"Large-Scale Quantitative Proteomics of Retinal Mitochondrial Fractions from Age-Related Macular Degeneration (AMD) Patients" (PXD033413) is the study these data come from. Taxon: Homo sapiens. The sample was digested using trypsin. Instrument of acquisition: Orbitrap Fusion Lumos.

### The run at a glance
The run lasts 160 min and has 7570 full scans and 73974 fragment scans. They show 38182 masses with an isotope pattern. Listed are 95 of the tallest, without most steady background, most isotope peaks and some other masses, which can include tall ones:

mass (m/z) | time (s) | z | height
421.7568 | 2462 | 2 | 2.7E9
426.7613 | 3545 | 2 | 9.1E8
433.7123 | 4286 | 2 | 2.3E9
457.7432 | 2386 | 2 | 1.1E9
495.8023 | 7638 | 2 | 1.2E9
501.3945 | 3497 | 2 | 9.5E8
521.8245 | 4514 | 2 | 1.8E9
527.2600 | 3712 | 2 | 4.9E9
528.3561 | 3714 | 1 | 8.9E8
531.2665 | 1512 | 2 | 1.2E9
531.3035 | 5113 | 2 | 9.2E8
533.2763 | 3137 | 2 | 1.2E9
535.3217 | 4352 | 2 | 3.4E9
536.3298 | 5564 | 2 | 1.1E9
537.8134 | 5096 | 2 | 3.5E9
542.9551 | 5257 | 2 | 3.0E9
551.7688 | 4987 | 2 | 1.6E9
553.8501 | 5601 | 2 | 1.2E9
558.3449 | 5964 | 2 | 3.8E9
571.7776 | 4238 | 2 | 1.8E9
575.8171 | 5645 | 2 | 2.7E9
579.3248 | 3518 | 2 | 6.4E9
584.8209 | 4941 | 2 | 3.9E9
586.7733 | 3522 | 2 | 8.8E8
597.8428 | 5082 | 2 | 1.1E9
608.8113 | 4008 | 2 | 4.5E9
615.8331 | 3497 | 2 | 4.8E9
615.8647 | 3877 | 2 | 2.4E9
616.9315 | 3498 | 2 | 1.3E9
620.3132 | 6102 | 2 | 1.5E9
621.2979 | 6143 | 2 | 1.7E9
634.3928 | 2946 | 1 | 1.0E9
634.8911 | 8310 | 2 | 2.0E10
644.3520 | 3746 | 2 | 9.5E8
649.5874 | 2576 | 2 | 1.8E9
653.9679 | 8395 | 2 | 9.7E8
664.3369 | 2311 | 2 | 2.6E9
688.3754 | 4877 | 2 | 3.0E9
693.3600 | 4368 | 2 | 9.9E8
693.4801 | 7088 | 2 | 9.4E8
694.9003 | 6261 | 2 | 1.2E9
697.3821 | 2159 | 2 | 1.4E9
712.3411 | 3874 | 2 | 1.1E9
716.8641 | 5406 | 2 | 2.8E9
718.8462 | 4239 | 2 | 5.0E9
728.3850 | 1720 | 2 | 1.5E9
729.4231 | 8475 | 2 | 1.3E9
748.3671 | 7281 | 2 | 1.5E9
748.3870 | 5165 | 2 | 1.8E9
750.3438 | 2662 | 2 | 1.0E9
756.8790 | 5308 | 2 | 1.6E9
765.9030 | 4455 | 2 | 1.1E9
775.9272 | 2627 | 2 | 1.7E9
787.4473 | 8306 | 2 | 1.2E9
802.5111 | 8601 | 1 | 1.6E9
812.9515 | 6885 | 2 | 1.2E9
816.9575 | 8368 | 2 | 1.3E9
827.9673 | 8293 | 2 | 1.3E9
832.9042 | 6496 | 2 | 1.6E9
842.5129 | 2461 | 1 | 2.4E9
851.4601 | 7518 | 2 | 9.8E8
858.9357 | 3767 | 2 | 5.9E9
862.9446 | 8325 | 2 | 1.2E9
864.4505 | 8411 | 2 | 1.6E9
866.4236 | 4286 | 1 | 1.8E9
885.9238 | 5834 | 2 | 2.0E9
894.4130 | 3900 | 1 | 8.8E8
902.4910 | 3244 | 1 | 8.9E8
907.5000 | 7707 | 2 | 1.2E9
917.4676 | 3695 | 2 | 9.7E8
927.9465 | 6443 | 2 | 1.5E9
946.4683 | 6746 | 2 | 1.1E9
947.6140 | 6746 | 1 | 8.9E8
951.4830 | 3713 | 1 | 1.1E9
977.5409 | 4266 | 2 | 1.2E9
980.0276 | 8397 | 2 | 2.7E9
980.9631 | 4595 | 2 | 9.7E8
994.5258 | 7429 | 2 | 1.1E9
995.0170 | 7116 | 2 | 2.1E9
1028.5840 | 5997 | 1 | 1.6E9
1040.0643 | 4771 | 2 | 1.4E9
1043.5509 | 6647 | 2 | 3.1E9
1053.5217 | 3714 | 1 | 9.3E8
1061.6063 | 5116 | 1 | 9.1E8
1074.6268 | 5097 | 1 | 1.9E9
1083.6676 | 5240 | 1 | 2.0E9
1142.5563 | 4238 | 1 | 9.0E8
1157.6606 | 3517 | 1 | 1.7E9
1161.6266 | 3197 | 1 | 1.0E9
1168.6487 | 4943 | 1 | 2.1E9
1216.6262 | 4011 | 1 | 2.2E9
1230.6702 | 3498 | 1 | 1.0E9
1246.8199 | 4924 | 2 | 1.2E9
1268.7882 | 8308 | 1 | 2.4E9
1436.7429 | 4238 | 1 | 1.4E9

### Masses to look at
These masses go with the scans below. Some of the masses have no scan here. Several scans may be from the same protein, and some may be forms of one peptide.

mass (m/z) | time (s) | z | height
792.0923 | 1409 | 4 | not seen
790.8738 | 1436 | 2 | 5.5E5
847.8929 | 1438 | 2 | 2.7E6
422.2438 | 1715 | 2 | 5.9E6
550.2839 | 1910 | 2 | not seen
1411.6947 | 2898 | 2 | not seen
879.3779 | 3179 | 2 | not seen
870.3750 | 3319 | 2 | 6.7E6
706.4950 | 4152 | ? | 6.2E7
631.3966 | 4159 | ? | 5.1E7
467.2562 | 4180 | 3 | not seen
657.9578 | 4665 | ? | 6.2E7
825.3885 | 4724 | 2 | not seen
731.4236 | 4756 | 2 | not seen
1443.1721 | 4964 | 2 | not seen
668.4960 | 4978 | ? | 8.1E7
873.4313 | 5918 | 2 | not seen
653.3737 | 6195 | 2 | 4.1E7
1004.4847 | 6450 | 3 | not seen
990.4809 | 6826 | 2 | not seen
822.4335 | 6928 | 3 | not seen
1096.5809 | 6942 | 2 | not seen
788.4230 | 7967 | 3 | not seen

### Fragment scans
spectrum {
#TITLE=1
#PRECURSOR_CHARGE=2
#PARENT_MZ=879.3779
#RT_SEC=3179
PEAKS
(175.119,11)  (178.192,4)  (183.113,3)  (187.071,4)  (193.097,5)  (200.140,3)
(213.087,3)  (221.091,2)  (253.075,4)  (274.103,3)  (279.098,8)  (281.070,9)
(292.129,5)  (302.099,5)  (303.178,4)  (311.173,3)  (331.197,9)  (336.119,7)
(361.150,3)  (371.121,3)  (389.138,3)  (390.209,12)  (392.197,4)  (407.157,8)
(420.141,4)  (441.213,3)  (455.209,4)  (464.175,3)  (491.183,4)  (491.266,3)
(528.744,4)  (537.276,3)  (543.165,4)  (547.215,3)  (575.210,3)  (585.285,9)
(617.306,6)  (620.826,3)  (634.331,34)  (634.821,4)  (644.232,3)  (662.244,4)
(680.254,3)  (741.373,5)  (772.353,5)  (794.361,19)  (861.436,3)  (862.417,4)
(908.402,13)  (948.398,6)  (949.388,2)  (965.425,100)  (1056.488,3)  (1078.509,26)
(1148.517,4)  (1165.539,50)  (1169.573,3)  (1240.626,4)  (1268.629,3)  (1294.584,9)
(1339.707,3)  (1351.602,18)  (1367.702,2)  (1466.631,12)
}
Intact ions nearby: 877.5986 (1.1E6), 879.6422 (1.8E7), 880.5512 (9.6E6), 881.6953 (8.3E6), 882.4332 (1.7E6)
Peak assignments:
* 965.425 = y(8)
* 1165.539 = y(10)
* 634.331 = y(5)
* 1078.509 = y(9)
* 794.361 = y(6)
* 1351.602 = y(12)
* 908.402 = y(7)
* 390.209 = y(3)
* 1466.631 = y(13)
* 175.119 = y(1)
* 1294.584 = y(11)
* 279.098 = internal-YD
* 407.157 = b(4)
* 336.119 = internal-GYD
* 948.398 = y(8)-NH3
* 617.306 = y(5)-NH3
* 302.099 = internal-DGE
* 193.097 = internal-GY-CO
* 292.129 = b(3)
* 187.071 = internal-GE
* 303.178 = y(2)
* 662.244 = b(7)-H2O
* 1148.517 = y(10)-NH3
* 680.254 = b(7)
* 537.276 = y(4)
* 575.210 = b(6)-H2O
* 464.175 = b(5)
* 274.103 = internal-GES
* 221.091 = internal-GY
Shortlist:
#1 AGYDGESIGNC[Carbamidomethyl]PFSQR (high, 99%)
Further peaks fit a co-eluting peptide: YREWHHFLVVNMK, charge 2, m/z 879.95; its peaks: y(3) 392.197, y(4) 491.266, b(5) 772.353, b(9) 1268.629, b(10) 1367.702

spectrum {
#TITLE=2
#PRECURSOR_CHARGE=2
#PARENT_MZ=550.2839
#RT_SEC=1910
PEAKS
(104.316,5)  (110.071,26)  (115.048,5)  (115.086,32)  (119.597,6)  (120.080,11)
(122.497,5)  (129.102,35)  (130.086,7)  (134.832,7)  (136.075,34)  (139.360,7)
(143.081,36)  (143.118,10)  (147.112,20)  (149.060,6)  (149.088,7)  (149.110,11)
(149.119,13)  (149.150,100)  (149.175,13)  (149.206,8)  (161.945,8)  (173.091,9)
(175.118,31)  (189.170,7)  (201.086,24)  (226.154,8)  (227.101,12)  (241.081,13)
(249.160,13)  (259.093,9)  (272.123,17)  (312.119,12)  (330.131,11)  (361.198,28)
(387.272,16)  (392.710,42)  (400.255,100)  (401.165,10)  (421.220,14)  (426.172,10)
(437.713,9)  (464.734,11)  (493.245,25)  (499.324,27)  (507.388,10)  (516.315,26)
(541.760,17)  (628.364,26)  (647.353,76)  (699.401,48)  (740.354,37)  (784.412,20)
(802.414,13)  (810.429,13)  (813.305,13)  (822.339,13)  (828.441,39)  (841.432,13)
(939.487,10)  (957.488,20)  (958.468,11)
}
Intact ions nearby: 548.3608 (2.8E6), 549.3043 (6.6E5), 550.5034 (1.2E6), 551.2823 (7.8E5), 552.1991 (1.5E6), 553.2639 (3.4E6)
Peak assignments:
* 400.255 = y(4)
* 699.401 = y(7)
* 828.441 = y(8)
* 143.081 = b(2)
* 129.102 = y(1)-H2O
* 115.086 = a(2)
* 499.324 = y(5)
* 628.364 = y(6)
* 957.488 = y(9)
* 147.112 = y(1)
* 272.123 = b(3)
* 810.429 = y(8)-H2O
* 312.119 = internal-AEE-H2O
* 330.131 = internal-AEE
* 401.165 = b(4)
* 130.086 = y(1)-NH3
Shortlist:
#1 AAEEAEVPGVK (high, 99%)

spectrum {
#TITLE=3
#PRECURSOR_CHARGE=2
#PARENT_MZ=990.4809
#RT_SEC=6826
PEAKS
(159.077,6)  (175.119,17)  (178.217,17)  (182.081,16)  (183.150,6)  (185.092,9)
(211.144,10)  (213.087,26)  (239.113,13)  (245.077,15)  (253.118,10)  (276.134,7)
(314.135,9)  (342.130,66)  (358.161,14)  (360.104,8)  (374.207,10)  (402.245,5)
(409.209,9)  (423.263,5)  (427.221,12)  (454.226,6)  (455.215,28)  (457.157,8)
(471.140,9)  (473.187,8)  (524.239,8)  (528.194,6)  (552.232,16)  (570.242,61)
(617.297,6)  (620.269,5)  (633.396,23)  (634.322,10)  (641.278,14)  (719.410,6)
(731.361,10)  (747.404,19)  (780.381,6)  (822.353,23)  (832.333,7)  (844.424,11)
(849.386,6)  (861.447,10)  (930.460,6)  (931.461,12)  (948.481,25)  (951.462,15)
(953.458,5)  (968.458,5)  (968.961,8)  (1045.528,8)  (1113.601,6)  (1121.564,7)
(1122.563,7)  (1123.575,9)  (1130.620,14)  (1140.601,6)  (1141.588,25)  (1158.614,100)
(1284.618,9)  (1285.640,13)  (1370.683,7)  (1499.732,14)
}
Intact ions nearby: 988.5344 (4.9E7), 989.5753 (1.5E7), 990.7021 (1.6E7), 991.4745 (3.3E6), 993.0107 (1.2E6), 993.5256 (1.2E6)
Peak assignments:
* 1158.614 = b(10)
* 342.130 = internal-PDE
* 570.242 = internal-PDEID
* 455.215 = internal-LPDE
* 1141.588 = b(10)-NH3
* 948.481 = b(8)
* 822.353 = y(7)
* 747.404 = b(6)
* 182.081 = y(1)
* 358.161 = internal-DEI
* 641.278 = internal-PDEIDA
* 1130.620 = a(10)
* 1499.732 = b(13)
* 844.424 = b(7)-NH3
* 861.447 = b(7)
* 253.118 = y(2)
* 634.322 = b(5)
* 473.187 = internal-DEID
* 1045.528 = b(9)
* 1370.683 = b(12)
* 617.297 = b(5)-NH3
* 1140.601 = b(10)-H2O
* 454.226 = b(4)-NH3
* 930.460 = b(8)-H2O
* 719.410 = a(6)
Shortlist:
#1 KLDNYLNSPLPDEIDAY (high, 99%)

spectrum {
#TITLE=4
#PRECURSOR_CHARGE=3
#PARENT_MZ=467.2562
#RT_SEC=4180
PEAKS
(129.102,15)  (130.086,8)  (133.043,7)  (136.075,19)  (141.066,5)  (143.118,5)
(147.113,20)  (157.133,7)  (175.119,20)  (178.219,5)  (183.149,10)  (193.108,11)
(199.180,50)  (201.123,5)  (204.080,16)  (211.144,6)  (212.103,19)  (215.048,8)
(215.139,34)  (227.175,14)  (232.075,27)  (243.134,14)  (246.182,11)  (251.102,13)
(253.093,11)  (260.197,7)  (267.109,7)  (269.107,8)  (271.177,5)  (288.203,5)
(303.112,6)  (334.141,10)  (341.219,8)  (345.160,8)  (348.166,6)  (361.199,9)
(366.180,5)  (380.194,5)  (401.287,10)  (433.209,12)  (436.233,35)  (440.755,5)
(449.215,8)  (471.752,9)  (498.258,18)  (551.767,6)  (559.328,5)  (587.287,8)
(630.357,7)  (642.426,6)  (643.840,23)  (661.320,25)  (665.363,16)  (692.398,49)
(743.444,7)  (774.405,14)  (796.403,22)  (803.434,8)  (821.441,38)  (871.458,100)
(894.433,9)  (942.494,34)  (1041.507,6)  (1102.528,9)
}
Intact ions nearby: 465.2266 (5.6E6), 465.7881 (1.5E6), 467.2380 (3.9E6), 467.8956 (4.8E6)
Peak assignments:
* 643.840 = y(11)^2
* 147.113 = y(1)
* 129.102 = y(1)-H2O
* 246.182 = y(2)
* 894.433 = b(8)
* 130.086 = y(1)-NH3
* 143.118 = a(2)
* 271.177 = a(3)
Shortlist:
#1 LGQEHDITLFVK (medium, 70%)
#2 none of these (very low, 30%)

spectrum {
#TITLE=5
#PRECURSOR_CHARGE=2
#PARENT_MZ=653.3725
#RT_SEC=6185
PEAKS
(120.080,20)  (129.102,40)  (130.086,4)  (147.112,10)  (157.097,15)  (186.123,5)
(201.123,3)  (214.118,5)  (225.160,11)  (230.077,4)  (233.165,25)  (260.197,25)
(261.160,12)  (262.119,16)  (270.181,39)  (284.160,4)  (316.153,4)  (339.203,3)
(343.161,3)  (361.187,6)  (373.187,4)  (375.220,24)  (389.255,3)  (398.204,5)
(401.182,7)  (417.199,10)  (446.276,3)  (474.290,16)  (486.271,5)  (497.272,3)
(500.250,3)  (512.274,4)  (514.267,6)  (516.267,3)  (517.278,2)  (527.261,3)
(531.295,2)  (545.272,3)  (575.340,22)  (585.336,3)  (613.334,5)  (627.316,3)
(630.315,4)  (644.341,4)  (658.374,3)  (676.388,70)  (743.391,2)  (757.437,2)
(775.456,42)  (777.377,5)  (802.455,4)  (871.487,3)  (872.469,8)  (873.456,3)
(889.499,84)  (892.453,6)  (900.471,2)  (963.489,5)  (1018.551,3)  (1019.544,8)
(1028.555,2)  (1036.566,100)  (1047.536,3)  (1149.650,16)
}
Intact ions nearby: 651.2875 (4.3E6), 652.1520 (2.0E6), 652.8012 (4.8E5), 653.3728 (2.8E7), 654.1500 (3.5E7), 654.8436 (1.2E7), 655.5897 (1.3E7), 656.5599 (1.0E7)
Peak assignments:
* 1036.566 = y(9)
* 889.499 = y(8)
* 676.388 = y(6)
* 775.456 = y(7)
* 129.102 = a(2)
* 270.181 = b(3)
* 233.165 = internal-IF-CO
* 260.197 = y(2)
* 375.220 = y(3)
* 575.340 = y(5)
* 120.080 = Imm-F
* 1149.650 = y(10)
* 262.119 = internal-FN
* 474.290 = y(4)
* 157.097 = b(2)
* 261.160 = internal-IF
* 417.199 = internal-TTVD
* 147.112 = y(1)
* 872.469 = y(8)-NH3
* 1019.544 = y(9)-NH3
* 514.267 = b(5)-NH3
* 361.187 = internal-FNV
* 214.118 = internal-NV
* 613.334 = b(6)-NH3
* 186.123 = internal-NV-CO
* 316.153 = internal-TVD
* 130.086 = y(1)-NH3
* 658.374 = y(6)-H2O
* 201.123 = internal-VT
* 871.487 = y(8)-H2O
* 1018.551 = y(9)-H2O
* 531.295 = b(5)
Shortlist:
#1 GVIFNVTTVDLK (high, 99%)

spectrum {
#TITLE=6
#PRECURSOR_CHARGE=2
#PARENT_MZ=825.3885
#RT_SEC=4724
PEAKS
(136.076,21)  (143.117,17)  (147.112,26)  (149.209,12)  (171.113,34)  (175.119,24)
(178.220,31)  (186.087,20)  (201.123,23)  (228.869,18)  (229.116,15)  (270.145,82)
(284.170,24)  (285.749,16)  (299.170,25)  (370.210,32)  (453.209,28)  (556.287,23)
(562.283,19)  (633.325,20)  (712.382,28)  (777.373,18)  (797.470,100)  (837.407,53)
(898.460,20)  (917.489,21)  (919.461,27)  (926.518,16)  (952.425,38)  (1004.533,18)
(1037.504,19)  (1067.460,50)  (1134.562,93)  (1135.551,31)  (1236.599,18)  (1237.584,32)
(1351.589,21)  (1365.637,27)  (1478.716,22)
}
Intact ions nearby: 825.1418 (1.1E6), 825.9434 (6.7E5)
Peak assignments:
* 837.407 = y(7)
* 1067.460 = y(9)
* 952.425 = y(8)
* 171.113 = b(2)
* 1237.584 = y(11)
* 453.209 = b(5)-NH3
* 147.112 = y(1)
* 299.170 = b(3)
* 284.170 = y(2)
* 1351.589 = y(12)
* 633.325 = y(5)
* 562.283 = y(4)
* 143.117 = a(2)
Shortlist:
#1 LGQNGLDN[Deamidated]GFAMFHK (high, 99%)

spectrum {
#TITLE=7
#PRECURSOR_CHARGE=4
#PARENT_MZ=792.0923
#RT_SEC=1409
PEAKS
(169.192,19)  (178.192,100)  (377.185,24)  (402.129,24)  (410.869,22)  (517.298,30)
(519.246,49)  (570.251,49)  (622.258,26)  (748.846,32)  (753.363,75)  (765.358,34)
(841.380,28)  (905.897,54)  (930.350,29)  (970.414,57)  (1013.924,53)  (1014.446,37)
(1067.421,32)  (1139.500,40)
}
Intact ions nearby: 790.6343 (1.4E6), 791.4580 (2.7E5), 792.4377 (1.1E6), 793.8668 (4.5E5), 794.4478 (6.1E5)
Peak assignments:
* 753.363 = b(7)
* 970.414 = b(18)^2
* 905.897 = b(17)^2
* 1013.924 = b(19)^2
* 519.246 = y(5)
* 570.251 = y(11)^2
* 1139.500 = y(11)
* 841.380 = b(16)^2
* 377.185 = b(7)^2
Shortlist:
#1 ERSPEGPREEEAAGGEEESPDSSPHGEASR (low, 60%)
#2 none of these (low, 40%)

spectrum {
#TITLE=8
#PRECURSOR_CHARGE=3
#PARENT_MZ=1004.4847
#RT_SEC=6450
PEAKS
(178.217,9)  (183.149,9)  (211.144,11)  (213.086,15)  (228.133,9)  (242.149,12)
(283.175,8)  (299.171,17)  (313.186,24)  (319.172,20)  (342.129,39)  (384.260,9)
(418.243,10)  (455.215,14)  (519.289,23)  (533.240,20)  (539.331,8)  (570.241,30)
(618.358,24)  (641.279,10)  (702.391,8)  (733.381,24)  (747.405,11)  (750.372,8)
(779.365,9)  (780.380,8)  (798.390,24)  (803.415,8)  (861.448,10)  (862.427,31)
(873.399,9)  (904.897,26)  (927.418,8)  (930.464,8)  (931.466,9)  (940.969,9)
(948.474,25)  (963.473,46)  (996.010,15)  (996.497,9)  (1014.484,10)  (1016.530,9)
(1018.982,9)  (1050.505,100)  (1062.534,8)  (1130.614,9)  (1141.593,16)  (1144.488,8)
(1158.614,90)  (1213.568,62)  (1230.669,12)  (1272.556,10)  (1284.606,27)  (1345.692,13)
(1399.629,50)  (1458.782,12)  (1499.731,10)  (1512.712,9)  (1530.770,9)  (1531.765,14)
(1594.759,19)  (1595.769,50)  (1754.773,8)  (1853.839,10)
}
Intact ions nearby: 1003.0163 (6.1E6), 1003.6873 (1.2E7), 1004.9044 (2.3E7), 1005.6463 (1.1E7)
Compared with scan 3, this peptide measures about 1031.49 Da heavier. Recurring here: that scan's b(6), b(7), b(8), b(10) and b(13). Shifted by that mass: that scan's y(1) to 1213.568 (y(11) here), y(2) to 1284.606 (y(12) here), y(7) to 1853.839 (y(17) here).
Peak assignments:
* 1050.505 = y(10)
* 1158.614 = b(10)
* 1213.568 = y(11)
* 1399.629 = y(13)
* 963.473 = y(9)
* 342.129 = internal-PDE
* 862.427 = y(8)
* 570.241 = internal-PDEID
* 1284.606 = y(12)
* 948.474 = b(8)
* 733.381 = y(7)
* 618.358 = y(6)
* 519.289 = y(5)
* 319.172 = y(3)
* 1141.593 = b(10)-NH3
* 213.086 = internal-PD
* 455.215 = internal-LPDE
* 747.405 = b(6)
* 211.144 = internal-PL
* 1499.731 = b(13)
* 641.279 = internal-PDEIDA
* 1853.839 = y(17)
* 861.448 = b(7)
* 418.243 = y(4)
* 1130.614 = a(10)
* 183.149 = internal-PL-CO
* 931.466 = b(8)-H2O 13C
* 228.133 = internal-LN
* 1512.712 = y(14)
* 930.464 = b(8)-H2O
* 750.372 = b(13)^2
* 927.418 = y(17)^2
Shortlist:
#1 KLDNYLNSPLPDEIDAYSTEDVTVSGR (high, 99%)

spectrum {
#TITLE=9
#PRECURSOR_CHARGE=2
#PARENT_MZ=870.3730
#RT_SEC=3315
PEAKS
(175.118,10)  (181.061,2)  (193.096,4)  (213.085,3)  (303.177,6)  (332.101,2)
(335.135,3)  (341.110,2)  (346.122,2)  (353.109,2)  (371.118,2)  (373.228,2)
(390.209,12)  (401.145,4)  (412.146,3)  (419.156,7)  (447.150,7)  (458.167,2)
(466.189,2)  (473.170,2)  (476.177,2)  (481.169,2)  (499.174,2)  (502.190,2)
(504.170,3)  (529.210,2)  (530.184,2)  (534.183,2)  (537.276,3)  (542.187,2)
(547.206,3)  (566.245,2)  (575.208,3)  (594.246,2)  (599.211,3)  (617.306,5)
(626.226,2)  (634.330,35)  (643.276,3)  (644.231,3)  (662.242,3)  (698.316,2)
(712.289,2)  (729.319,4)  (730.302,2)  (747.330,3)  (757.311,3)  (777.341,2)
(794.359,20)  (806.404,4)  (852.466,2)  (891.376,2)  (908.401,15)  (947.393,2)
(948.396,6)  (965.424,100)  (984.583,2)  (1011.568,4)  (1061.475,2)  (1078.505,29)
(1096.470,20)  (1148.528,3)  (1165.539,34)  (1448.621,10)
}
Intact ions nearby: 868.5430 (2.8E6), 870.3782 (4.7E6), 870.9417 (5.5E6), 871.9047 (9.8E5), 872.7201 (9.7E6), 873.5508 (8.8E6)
Against scan 1, this peptide measures about 18.01 Da lighter. The peaks in common include that scan's y(3), y(4), y(5), y(6), y(7), y(8), y(9) and y(10). Shifted by that mass: that scan's b(7) to 662.242, y(13) to 1448.621.
Peak assignments:
* 965.424 = y(8)
* 634.330 = y(5)
* 1165.539 = y(10)
* 1078.505 = y(9)
* 794.359 = y(6)
* 908.401 = y(7)
* 390.209 = y(3)
* 1448.621 = y(13)
* 175.118 = y(1)
* 447.150 = internal-YD[Dehydrated]GE
* 948.396 = y(8)-NH3
* 303.177 = y(2)
* 617.306 = y(5)-NH3
* 662.242 = b(7)
* 537.276 = y(4)
* 644.231 = b(7)-H2O
* 757.311 = b(8)-H2O
* 575.208 = b(6)
* 332.101 = internal-GNC[Carbamidomethyl]
* 891.376 = y(7)-NH3
* 371.118 = internal-D[Dehydrated]GES
* 1061.475 = y(9)-NH3
Shortlist:
#1 AGYD[Dehydrated]GESIGNC[Carbamidomethyl]PFSQR (low, 55%)
#2 AGYDGE[Dehydrated]SIGNC[Carbamidomethyl]PFSQR (very low, 35%)
Too few site-determining ions to place the modification firmly.

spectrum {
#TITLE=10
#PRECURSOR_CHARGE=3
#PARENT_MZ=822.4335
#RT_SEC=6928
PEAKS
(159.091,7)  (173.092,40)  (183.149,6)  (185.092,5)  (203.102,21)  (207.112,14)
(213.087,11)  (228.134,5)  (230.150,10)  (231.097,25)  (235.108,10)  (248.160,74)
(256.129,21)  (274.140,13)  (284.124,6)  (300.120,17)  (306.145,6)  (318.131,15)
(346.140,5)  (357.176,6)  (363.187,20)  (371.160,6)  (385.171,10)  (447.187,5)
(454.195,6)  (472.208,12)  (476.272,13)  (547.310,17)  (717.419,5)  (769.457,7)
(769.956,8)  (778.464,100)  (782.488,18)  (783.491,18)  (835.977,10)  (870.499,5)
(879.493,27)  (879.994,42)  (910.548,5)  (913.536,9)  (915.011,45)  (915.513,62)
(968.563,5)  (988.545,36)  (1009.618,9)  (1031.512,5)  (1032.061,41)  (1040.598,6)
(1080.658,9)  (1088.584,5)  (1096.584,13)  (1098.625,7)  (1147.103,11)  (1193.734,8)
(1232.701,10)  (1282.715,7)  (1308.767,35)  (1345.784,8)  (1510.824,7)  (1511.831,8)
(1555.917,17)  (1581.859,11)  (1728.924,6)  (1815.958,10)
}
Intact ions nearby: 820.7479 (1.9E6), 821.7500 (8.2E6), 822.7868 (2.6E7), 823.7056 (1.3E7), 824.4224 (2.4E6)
Peak assignments:
* 778.464 = y(14)^2
* 248.160 = y(2)
* 915.513 = y(17)^2 13C
* 915.011 = y(17)^2
* 879.994 = y(16)^2 13C
* 1032.061 = y(19)^2
* 173.092 = b(2)
* 988.545 = y(18)^2
* 879.493 = y(16)^2
* 231.097 = internal-TE
* 203.102 = internal-TE-CO
* 256.129 = b(3)-H2O
* 363.187 = y(3)
* 300.120 = internal-SDP
* 1555.917 = y(14)
* 547.310 = y(5)
* 318.131 = internal-TES
* 207.112 = internal-SF-CO
* 1096.584 = y(20)^2
* 476.272 = y(4)
* 274.140 = b(3)
* 472.208 = b(5)-H2O
* 213.087 = internal-DP
* 1147.103 = y(21)^2
* 385.171 = b(4)-H2O
* 230.150 = y(2)-H2O
* 835.977 = y(15)^2
* 1232.701 = y(11)
* 235.108 = internal-SF
* 913.536 = y(9)
* 1345.784 = y(12)
* 769.956 = y(14)-NH3^2
* 769.457 = y(14)-H2O^2
* 306.145 = internal-SFA
* 185.092 = internal-DP-CO
* 717.419 = y(7)
Shortlist:
#1 TATESFASDPILYRPVAVALDTK (high, 99%)

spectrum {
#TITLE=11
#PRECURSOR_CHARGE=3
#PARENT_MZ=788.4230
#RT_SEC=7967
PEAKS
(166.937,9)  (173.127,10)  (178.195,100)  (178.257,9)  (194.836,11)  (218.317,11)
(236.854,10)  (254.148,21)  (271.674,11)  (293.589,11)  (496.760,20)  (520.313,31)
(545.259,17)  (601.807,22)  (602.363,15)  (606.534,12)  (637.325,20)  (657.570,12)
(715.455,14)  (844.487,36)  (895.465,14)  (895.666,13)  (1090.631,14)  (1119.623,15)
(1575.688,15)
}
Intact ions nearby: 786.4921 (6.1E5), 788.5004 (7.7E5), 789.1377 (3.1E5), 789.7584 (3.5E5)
Peak assignments:
* 844.487 = y(7)
* 601.807 = b(11)^2
* 637.325 = b(12)^2
* 545.259 = b(10)^2
* 602.363 = y(5)
* 1090.631 = y(9)
* 715.455 = y(6)
Shortlist:
#1 C[Carbamidomethyl]Q[Ammonia-loss]VSHGRPLALAFVELTVVQR (very low, 35%)
#2 none of these (medium, 65%)

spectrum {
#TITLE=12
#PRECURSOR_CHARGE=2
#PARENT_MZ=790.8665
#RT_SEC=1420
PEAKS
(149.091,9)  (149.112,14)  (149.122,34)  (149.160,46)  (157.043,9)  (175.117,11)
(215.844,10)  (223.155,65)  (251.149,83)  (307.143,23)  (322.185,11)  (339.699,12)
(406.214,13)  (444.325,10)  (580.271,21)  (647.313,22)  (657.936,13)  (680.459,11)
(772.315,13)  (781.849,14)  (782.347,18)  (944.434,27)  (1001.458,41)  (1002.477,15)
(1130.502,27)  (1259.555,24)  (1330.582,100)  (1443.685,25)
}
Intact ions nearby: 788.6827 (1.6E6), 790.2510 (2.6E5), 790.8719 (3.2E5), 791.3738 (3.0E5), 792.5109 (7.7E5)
Peak assignments:
* 1330.582 = y(14)
* 251.149 = b(2)
* 223.155 = a(2)
* 1001.458 = y(11)
* 944.434 = y(10)
* 1130.502 = y(12)
* 1443.685 = y(15)
* 1259.555 = y(13)
* 647.313 = y(7)
* 580.271 = b(5)
* 782.347 = parent-NH3^2
* 781.849 = parent-H2O^2
* 322.185 = b(3)
* 175.117 = y(1)
Shortlist:
#1 HLAEEGPAEGSGEAAR (high, 99%)

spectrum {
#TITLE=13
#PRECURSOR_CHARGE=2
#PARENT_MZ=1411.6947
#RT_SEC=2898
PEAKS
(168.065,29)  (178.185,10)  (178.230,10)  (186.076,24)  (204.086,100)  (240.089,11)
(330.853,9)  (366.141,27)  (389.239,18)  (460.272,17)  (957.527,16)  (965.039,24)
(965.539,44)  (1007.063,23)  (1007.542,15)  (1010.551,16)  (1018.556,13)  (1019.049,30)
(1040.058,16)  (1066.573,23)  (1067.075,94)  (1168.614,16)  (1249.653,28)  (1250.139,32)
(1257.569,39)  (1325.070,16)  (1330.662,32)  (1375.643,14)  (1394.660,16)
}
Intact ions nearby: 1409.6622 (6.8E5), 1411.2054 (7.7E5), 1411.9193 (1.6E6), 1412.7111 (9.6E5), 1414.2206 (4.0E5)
Peak assignments: none
Shortlist: no confident match

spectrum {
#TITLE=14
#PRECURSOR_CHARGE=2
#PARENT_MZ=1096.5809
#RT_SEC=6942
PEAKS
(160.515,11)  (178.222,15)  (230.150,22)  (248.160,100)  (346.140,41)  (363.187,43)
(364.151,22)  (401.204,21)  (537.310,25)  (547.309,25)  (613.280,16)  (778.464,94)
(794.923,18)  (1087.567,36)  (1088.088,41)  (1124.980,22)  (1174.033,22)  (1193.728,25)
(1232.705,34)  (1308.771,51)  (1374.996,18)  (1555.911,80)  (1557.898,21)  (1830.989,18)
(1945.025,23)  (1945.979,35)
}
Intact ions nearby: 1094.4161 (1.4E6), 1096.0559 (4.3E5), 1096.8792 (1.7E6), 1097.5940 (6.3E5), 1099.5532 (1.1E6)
Compared with scan 10, this peptide measures about 273.13 Da lighter. Recurring here: that scan's y(2), y(3), y(5), y(11), y(14) and y(14)^2.
Peak assignments:
* 248.160 = y(2)
* 778.464 = y(14)^2
* 1555.911 = y(14)
* 363.187 = y(3)
* 346.140 = b(3)-H2O
* 1087.567 = parent-H2O^2
* 1232.705 = y(11)
* 547.309 = y(5)
* 1945.025 = b(18)
* 364.151 = b(3)
* 230.150 = y(2)-H2O
* 401.204 = internal-ALDT
Shortlist:
#1 ESFASDPILYRPVAVALDTK (fairly high, 90%)

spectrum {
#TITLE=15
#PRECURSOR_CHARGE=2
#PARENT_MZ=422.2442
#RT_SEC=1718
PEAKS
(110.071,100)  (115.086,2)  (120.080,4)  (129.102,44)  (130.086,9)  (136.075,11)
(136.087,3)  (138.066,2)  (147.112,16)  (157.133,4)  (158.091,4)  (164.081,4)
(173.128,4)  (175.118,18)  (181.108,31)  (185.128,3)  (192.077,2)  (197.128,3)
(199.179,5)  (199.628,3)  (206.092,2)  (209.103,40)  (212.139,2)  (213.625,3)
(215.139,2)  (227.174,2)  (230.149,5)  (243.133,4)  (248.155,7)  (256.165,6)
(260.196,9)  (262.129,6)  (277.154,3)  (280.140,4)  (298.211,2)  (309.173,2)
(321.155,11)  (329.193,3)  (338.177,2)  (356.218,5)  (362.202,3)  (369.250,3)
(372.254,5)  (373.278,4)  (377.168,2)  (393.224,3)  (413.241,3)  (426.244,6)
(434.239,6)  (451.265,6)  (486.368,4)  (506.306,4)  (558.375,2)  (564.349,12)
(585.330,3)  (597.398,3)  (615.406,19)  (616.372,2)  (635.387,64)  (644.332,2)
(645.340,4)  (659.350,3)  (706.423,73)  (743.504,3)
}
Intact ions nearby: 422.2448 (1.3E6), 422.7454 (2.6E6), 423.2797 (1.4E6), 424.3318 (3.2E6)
Peak assignments:
* 110.071 = Imm-H
* 706.423 = y(6)
* 635.387 = y(5)
* 209.103 = b(2)
* 181.108 = a(2)
* 175.118 = y(1)
* 564.349 = y(4)
* 136.075 = Imm-Y
* 321.155 = y(2)-NH3
* 256.165 = internal-AAL
* 262.129 = b(3)-H2O
* 451.265 = y(3)
* 434.239 = y(3)-NH3
* 199.179 = internal-LL-CO
* 506.306 = b(5)
* 280.140 = b(3)
* 157.133 = internal-AL-CO
* 158.091 = y(1)-NH3
* 393.224 = b(4)
* 185.128 = internal-AL
* 413.241 = parent-H2O^2
* 369.250 = internal-AALL
* 277.154 = internal-LY
* 298.211 = internal-ALL
* 227.174 = internal-LL
Shortlist:
#1 HAALLYR (high, 99%)

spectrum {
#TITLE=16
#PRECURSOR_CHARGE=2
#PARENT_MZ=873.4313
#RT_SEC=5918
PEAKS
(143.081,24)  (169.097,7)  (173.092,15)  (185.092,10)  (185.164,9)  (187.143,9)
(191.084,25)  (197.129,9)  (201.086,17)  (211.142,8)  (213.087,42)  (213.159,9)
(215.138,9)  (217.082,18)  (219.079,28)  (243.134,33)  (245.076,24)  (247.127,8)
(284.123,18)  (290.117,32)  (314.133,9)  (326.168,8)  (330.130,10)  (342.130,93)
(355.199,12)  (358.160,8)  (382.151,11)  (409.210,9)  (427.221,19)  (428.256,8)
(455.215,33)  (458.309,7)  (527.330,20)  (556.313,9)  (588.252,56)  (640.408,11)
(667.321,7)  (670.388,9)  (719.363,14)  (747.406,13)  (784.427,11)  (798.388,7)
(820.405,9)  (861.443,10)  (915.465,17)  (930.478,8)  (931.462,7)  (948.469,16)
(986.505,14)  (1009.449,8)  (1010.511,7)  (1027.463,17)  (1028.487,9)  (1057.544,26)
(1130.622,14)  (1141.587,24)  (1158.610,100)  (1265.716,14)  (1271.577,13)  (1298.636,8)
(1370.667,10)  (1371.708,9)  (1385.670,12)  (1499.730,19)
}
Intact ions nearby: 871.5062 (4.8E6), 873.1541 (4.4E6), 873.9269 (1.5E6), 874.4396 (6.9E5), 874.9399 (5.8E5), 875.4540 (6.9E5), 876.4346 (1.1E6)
Relative to scan 3, this peptide measures about 234.10 Da lighter. The peaks in common include that scan's b(6), b(7), b(8), b(10) and b(13). Shifted by that mass: that scan's y(7) to 588.252 (y(5) here).
Peak assignments:
* 1158.610 = b(10)
* 342.130 = internal-PDE
* 588.252 = y(5)
* 455.215 = internal-LPDE
* 1141.587 = b(10)-NH3
* 1499.730 = b(13)
* 948.469 = b(8)
* 1130.622 = a(10)
* 747.406 = b(6)
* 861.443 = b(7)
* 1028.487 = b(9)-NH3
* 358.160 = y(3)-H2O
* 247.127 = y(2)
* 326.168 = internal-LPD
* 930.478 = b(8)-H2O
* 798.388 = y(7)
* 931.462 = b(8)-NH3
Shortlist:
#1 KLDNYLNSPLPDEID (fairly high, 85%)
#2 none of these (very low, 15%)

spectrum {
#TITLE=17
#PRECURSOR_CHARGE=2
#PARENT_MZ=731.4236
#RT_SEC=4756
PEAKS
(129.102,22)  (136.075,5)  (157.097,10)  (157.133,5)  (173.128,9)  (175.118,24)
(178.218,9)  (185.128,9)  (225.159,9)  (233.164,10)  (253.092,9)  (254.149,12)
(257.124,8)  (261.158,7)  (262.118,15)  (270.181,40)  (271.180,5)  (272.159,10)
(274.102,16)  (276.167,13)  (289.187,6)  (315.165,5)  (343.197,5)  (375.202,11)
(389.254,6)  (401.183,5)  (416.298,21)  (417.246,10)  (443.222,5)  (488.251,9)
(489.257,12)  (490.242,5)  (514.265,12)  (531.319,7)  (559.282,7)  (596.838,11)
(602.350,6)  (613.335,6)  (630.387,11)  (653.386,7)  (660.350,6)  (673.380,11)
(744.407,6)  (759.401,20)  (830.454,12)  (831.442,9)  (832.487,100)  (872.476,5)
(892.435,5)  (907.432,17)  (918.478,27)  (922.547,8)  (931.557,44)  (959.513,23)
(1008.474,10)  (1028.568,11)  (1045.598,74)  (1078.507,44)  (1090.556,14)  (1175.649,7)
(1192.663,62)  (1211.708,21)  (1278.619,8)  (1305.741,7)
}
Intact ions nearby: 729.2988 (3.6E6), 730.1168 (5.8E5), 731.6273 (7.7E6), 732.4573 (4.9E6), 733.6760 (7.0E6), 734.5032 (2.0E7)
Relative to scan 5, this peptide measures about 156.10 Da heavier. Recurring here: scan 5's b(2) and b(3). Shifted by that mass: scan 5's y(2) to 416.298 (y(3) here), y(3) to 531.319 (y(4) here), y(4) to 630.387 (y(5) here), y(6) to 832.487 (y(7) here), y(7) to 931.557 (y(8) here).
Peak assignments:
* 832.487 = y(7)
* 1045.598 = y(9)
* 1192.663 = y(10)
* 931.557 = y(8)
* 270.181 = b(3)
* 175.118 = y(1)
* 129.102 = a(2)
* 416.298 = y(3)
* 262.118 = internal-FN
* 514.265 = b(5)-NH3
* 375.202 = internal-IFN
* 1028.568 = y(9)-NH3
* 596.838 = y(10)^2
* 630.387 = y(5)
* 233.164 = internal-IF-CO
* 417.246 = b(4)
* 157.097 = b(2)
* 1305.741 = y(11)
* 261.158 = internal-IF
* 653.386 = y(11)^2
* 1175.649 = y(10)-NH3
* 531.319 = y(4)
* 613.335 = b(6)-NH3
* 389.254 = a(4)
* 315.165 = internal-NVT
Shortlist:
#1 GVIFNVTTVDLKR (high, 99%)

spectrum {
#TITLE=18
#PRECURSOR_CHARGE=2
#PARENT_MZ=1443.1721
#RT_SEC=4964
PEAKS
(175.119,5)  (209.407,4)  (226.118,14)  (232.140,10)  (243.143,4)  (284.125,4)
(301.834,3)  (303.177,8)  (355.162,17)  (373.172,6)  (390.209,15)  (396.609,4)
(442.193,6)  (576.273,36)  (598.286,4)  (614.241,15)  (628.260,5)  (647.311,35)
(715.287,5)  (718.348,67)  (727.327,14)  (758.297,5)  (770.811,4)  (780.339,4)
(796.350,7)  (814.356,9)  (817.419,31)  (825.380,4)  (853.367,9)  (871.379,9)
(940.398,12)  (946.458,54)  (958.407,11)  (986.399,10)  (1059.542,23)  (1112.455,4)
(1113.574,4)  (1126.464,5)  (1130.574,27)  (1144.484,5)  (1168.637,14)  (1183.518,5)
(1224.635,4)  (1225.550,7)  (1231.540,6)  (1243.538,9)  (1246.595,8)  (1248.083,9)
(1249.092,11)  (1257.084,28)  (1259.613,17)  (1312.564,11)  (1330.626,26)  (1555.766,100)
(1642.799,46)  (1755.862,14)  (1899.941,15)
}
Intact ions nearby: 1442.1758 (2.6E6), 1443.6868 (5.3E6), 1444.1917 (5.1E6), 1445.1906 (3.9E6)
Peak assignments:
* 1555.766 = y(16)
* 718.348 = y(8)
* 946.458 = y(10)
* 1642.799 = y(17)
* 576.273 = y(6)
* 647.311 = y(7)
* 817.419 = y(9)
* 1257.084 = y(26)^2
* 1130.574 = y(12)
* 1059.542 = y(11)
* 355.162 = b(4)-H2O
* 1259.613 = y(13)
* 390.209 = y(4)
* 614.241 = internal-PQQ[Deamidated]SGD
* 1899.941 = y(20)
* 226.118 = b(3)-H2O
* 727.327 = b(7)
* 1312.564 = b(14)-H2O
* 958.407 = a(10)
* 986.399 = b(10)
* 232.140 = y(2)
* 814.356 = b(8)
* 871.379 = b(9)
* 1243.538 = b(13)
* 853.367 = b(9)-H2O
* 1248.083 = y(26)-H2O^2
* 303.177 = y(3)
* 796.350 = b(8)-H2O
* 442.193 = internal-PQQ[Deamidated]S
* 373.172 = b(4)
* 175.119 = y(1)
* 1112.455 = b(12)-H2O
* 598.286 = b(6)
* 284.125 = internal-GEP
Shortlist:
#1 VSGEPQQ[Deamidated]SGDGSLSPQAEAIEVAAGESAGR (fairly high, 90%)
#2 VSGEPQ[Deamidated]QSGDGSLSPQAEAIEVAAGESAGR (very low, 5%)
Too few site-determining ions to place the modification firmly.

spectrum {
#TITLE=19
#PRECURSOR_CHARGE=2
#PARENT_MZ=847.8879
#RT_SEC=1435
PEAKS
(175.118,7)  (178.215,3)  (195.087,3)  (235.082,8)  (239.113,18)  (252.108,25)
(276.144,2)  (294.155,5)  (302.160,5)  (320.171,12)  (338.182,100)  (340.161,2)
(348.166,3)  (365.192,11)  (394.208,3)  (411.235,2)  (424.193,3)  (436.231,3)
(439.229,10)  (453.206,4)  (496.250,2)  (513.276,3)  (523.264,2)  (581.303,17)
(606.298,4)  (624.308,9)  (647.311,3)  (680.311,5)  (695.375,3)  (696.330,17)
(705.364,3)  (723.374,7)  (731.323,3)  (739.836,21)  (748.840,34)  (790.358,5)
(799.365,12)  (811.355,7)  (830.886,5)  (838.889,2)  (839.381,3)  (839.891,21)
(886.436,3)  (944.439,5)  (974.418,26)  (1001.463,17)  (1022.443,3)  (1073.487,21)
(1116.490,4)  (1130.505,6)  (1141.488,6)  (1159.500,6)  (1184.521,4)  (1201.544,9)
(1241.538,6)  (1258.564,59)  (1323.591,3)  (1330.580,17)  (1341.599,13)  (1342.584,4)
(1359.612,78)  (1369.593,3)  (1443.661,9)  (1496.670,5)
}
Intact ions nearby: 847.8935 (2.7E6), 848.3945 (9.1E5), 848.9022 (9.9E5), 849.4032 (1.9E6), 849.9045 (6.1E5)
Against scan 12, this peptide measures about 114.04 Da heavier. The two peak together, so the shorter may have broken off the longer in the ion source. The peaks in common include scan 12's y(1), y(7), y(10), y(11), y(12), y(14) and y(15). Shifted by that mass: scan 12's b(2) to 365.192 (b(3) here), b(3) to 436.231 (b(4) here).
Peak assignments:
* 252.108 = b(2)
* 1330.580 = y(14)
* 1001.463 = y(11)
* 365.192 = b(3)
* 1443.661 = y(15)
* 235.082 = b(2)-NH3
* 175.118 = y(1)
* 1241.538 = y(13)-H2O
* 1130.505 = y(12)
* 944.439 = y(10)
* 348.166 = b(3)-NH3
* 424.193 = y(9)^2
* 436.231 = b(4)
* 647.311 = y(7)
* 839.381 = parent-NH3^2
* 838.889 = parent-H2O^2
Shortlist:
#1 NHLAEEGPAEGSGEAAR (high, 99%)

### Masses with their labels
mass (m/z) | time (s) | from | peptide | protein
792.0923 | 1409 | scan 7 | ERSPEGPREEEAAGGEEESPDSSPHGEASR (uncertain) | CLIC6, if the peptide is right
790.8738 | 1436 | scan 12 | HLAEEGPAEGSGEAAR | CLIC6
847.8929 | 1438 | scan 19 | NHLAEEGPAEGSGEAAR | CLIC6
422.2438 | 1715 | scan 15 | HAALLYR | ACOX3
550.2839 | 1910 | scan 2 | AAEEAEVPGVK | CLIC6
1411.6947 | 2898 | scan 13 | unknown | -
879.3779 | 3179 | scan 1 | AGYDGESIGNC[Carbamidomethyl]PFSQR | CLIC6
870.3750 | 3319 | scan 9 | AGYD[Dehydrated]GESIGNC[Carbamidomethyl]PFSQR (site uncertain) | CLIC6
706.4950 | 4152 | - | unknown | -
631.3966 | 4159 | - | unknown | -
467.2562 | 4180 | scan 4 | LGQEHDITLFVK (uncertain) | CLIC6, if the peptide is right
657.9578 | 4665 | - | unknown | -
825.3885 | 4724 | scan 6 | LGQNGLDN[Deamidated]GFAMFHK | ACOX3
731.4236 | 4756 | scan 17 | GVIFNVTTVDLKR | CLIC6
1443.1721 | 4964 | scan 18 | VSGEPQQ[Deamidated]SGDGSLSPQAEAIEVAAGESAGR (site uncertain) | CLIC6
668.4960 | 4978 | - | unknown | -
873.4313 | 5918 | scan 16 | KLDNYLNSPLPDEID | CLIC6
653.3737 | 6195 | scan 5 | GVIFNVTTVDLK | CLIC6
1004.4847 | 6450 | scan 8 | KLDNYLNSPLPDEIDAYSTEDVTVSGR | CLIC6
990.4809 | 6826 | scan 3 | KLDNYLNSPLPDEIDAY | CLIC6
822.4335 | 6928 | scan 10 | TATESFASDPILYRPVAVALDTK | PKM
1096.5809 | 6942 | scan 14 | ESFASDPILYRPVAVALDTK | PKM
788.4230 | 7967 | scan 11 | C[Carbamidomethyl]Q[Ammonia-loss]VSHGRPLALAFVELTVVQR (only a guess) | ACOX3, if the peptide is right

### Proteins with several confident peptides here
- Scans 1, 2, 3, 5, 8, 9, 12, 16, 17, 18 and 19: 10 peptides of Chloride intracellular channel protein 6 (CLIC6, Q96NY7). These scans cover residues 292-321, 330-340, 415-431, 477-492, 501-513 and 602-628 of its 704 residues. Scans 4 and 7 may belong here too.
- Scans 6 and 15: 2 peptides of Peroxisomal acyl-coenzyme A oxidase 3 (ACOX3, O15254). These scans cover residues 251-265 and 603-609 of its 700 residues. Scan 11 may belong here too.
- Scans 10 and 14: 2 peptides of Pyruvate kinase PKM (PKM, P14618). These scans cover residues 93-115 of its 531 residues.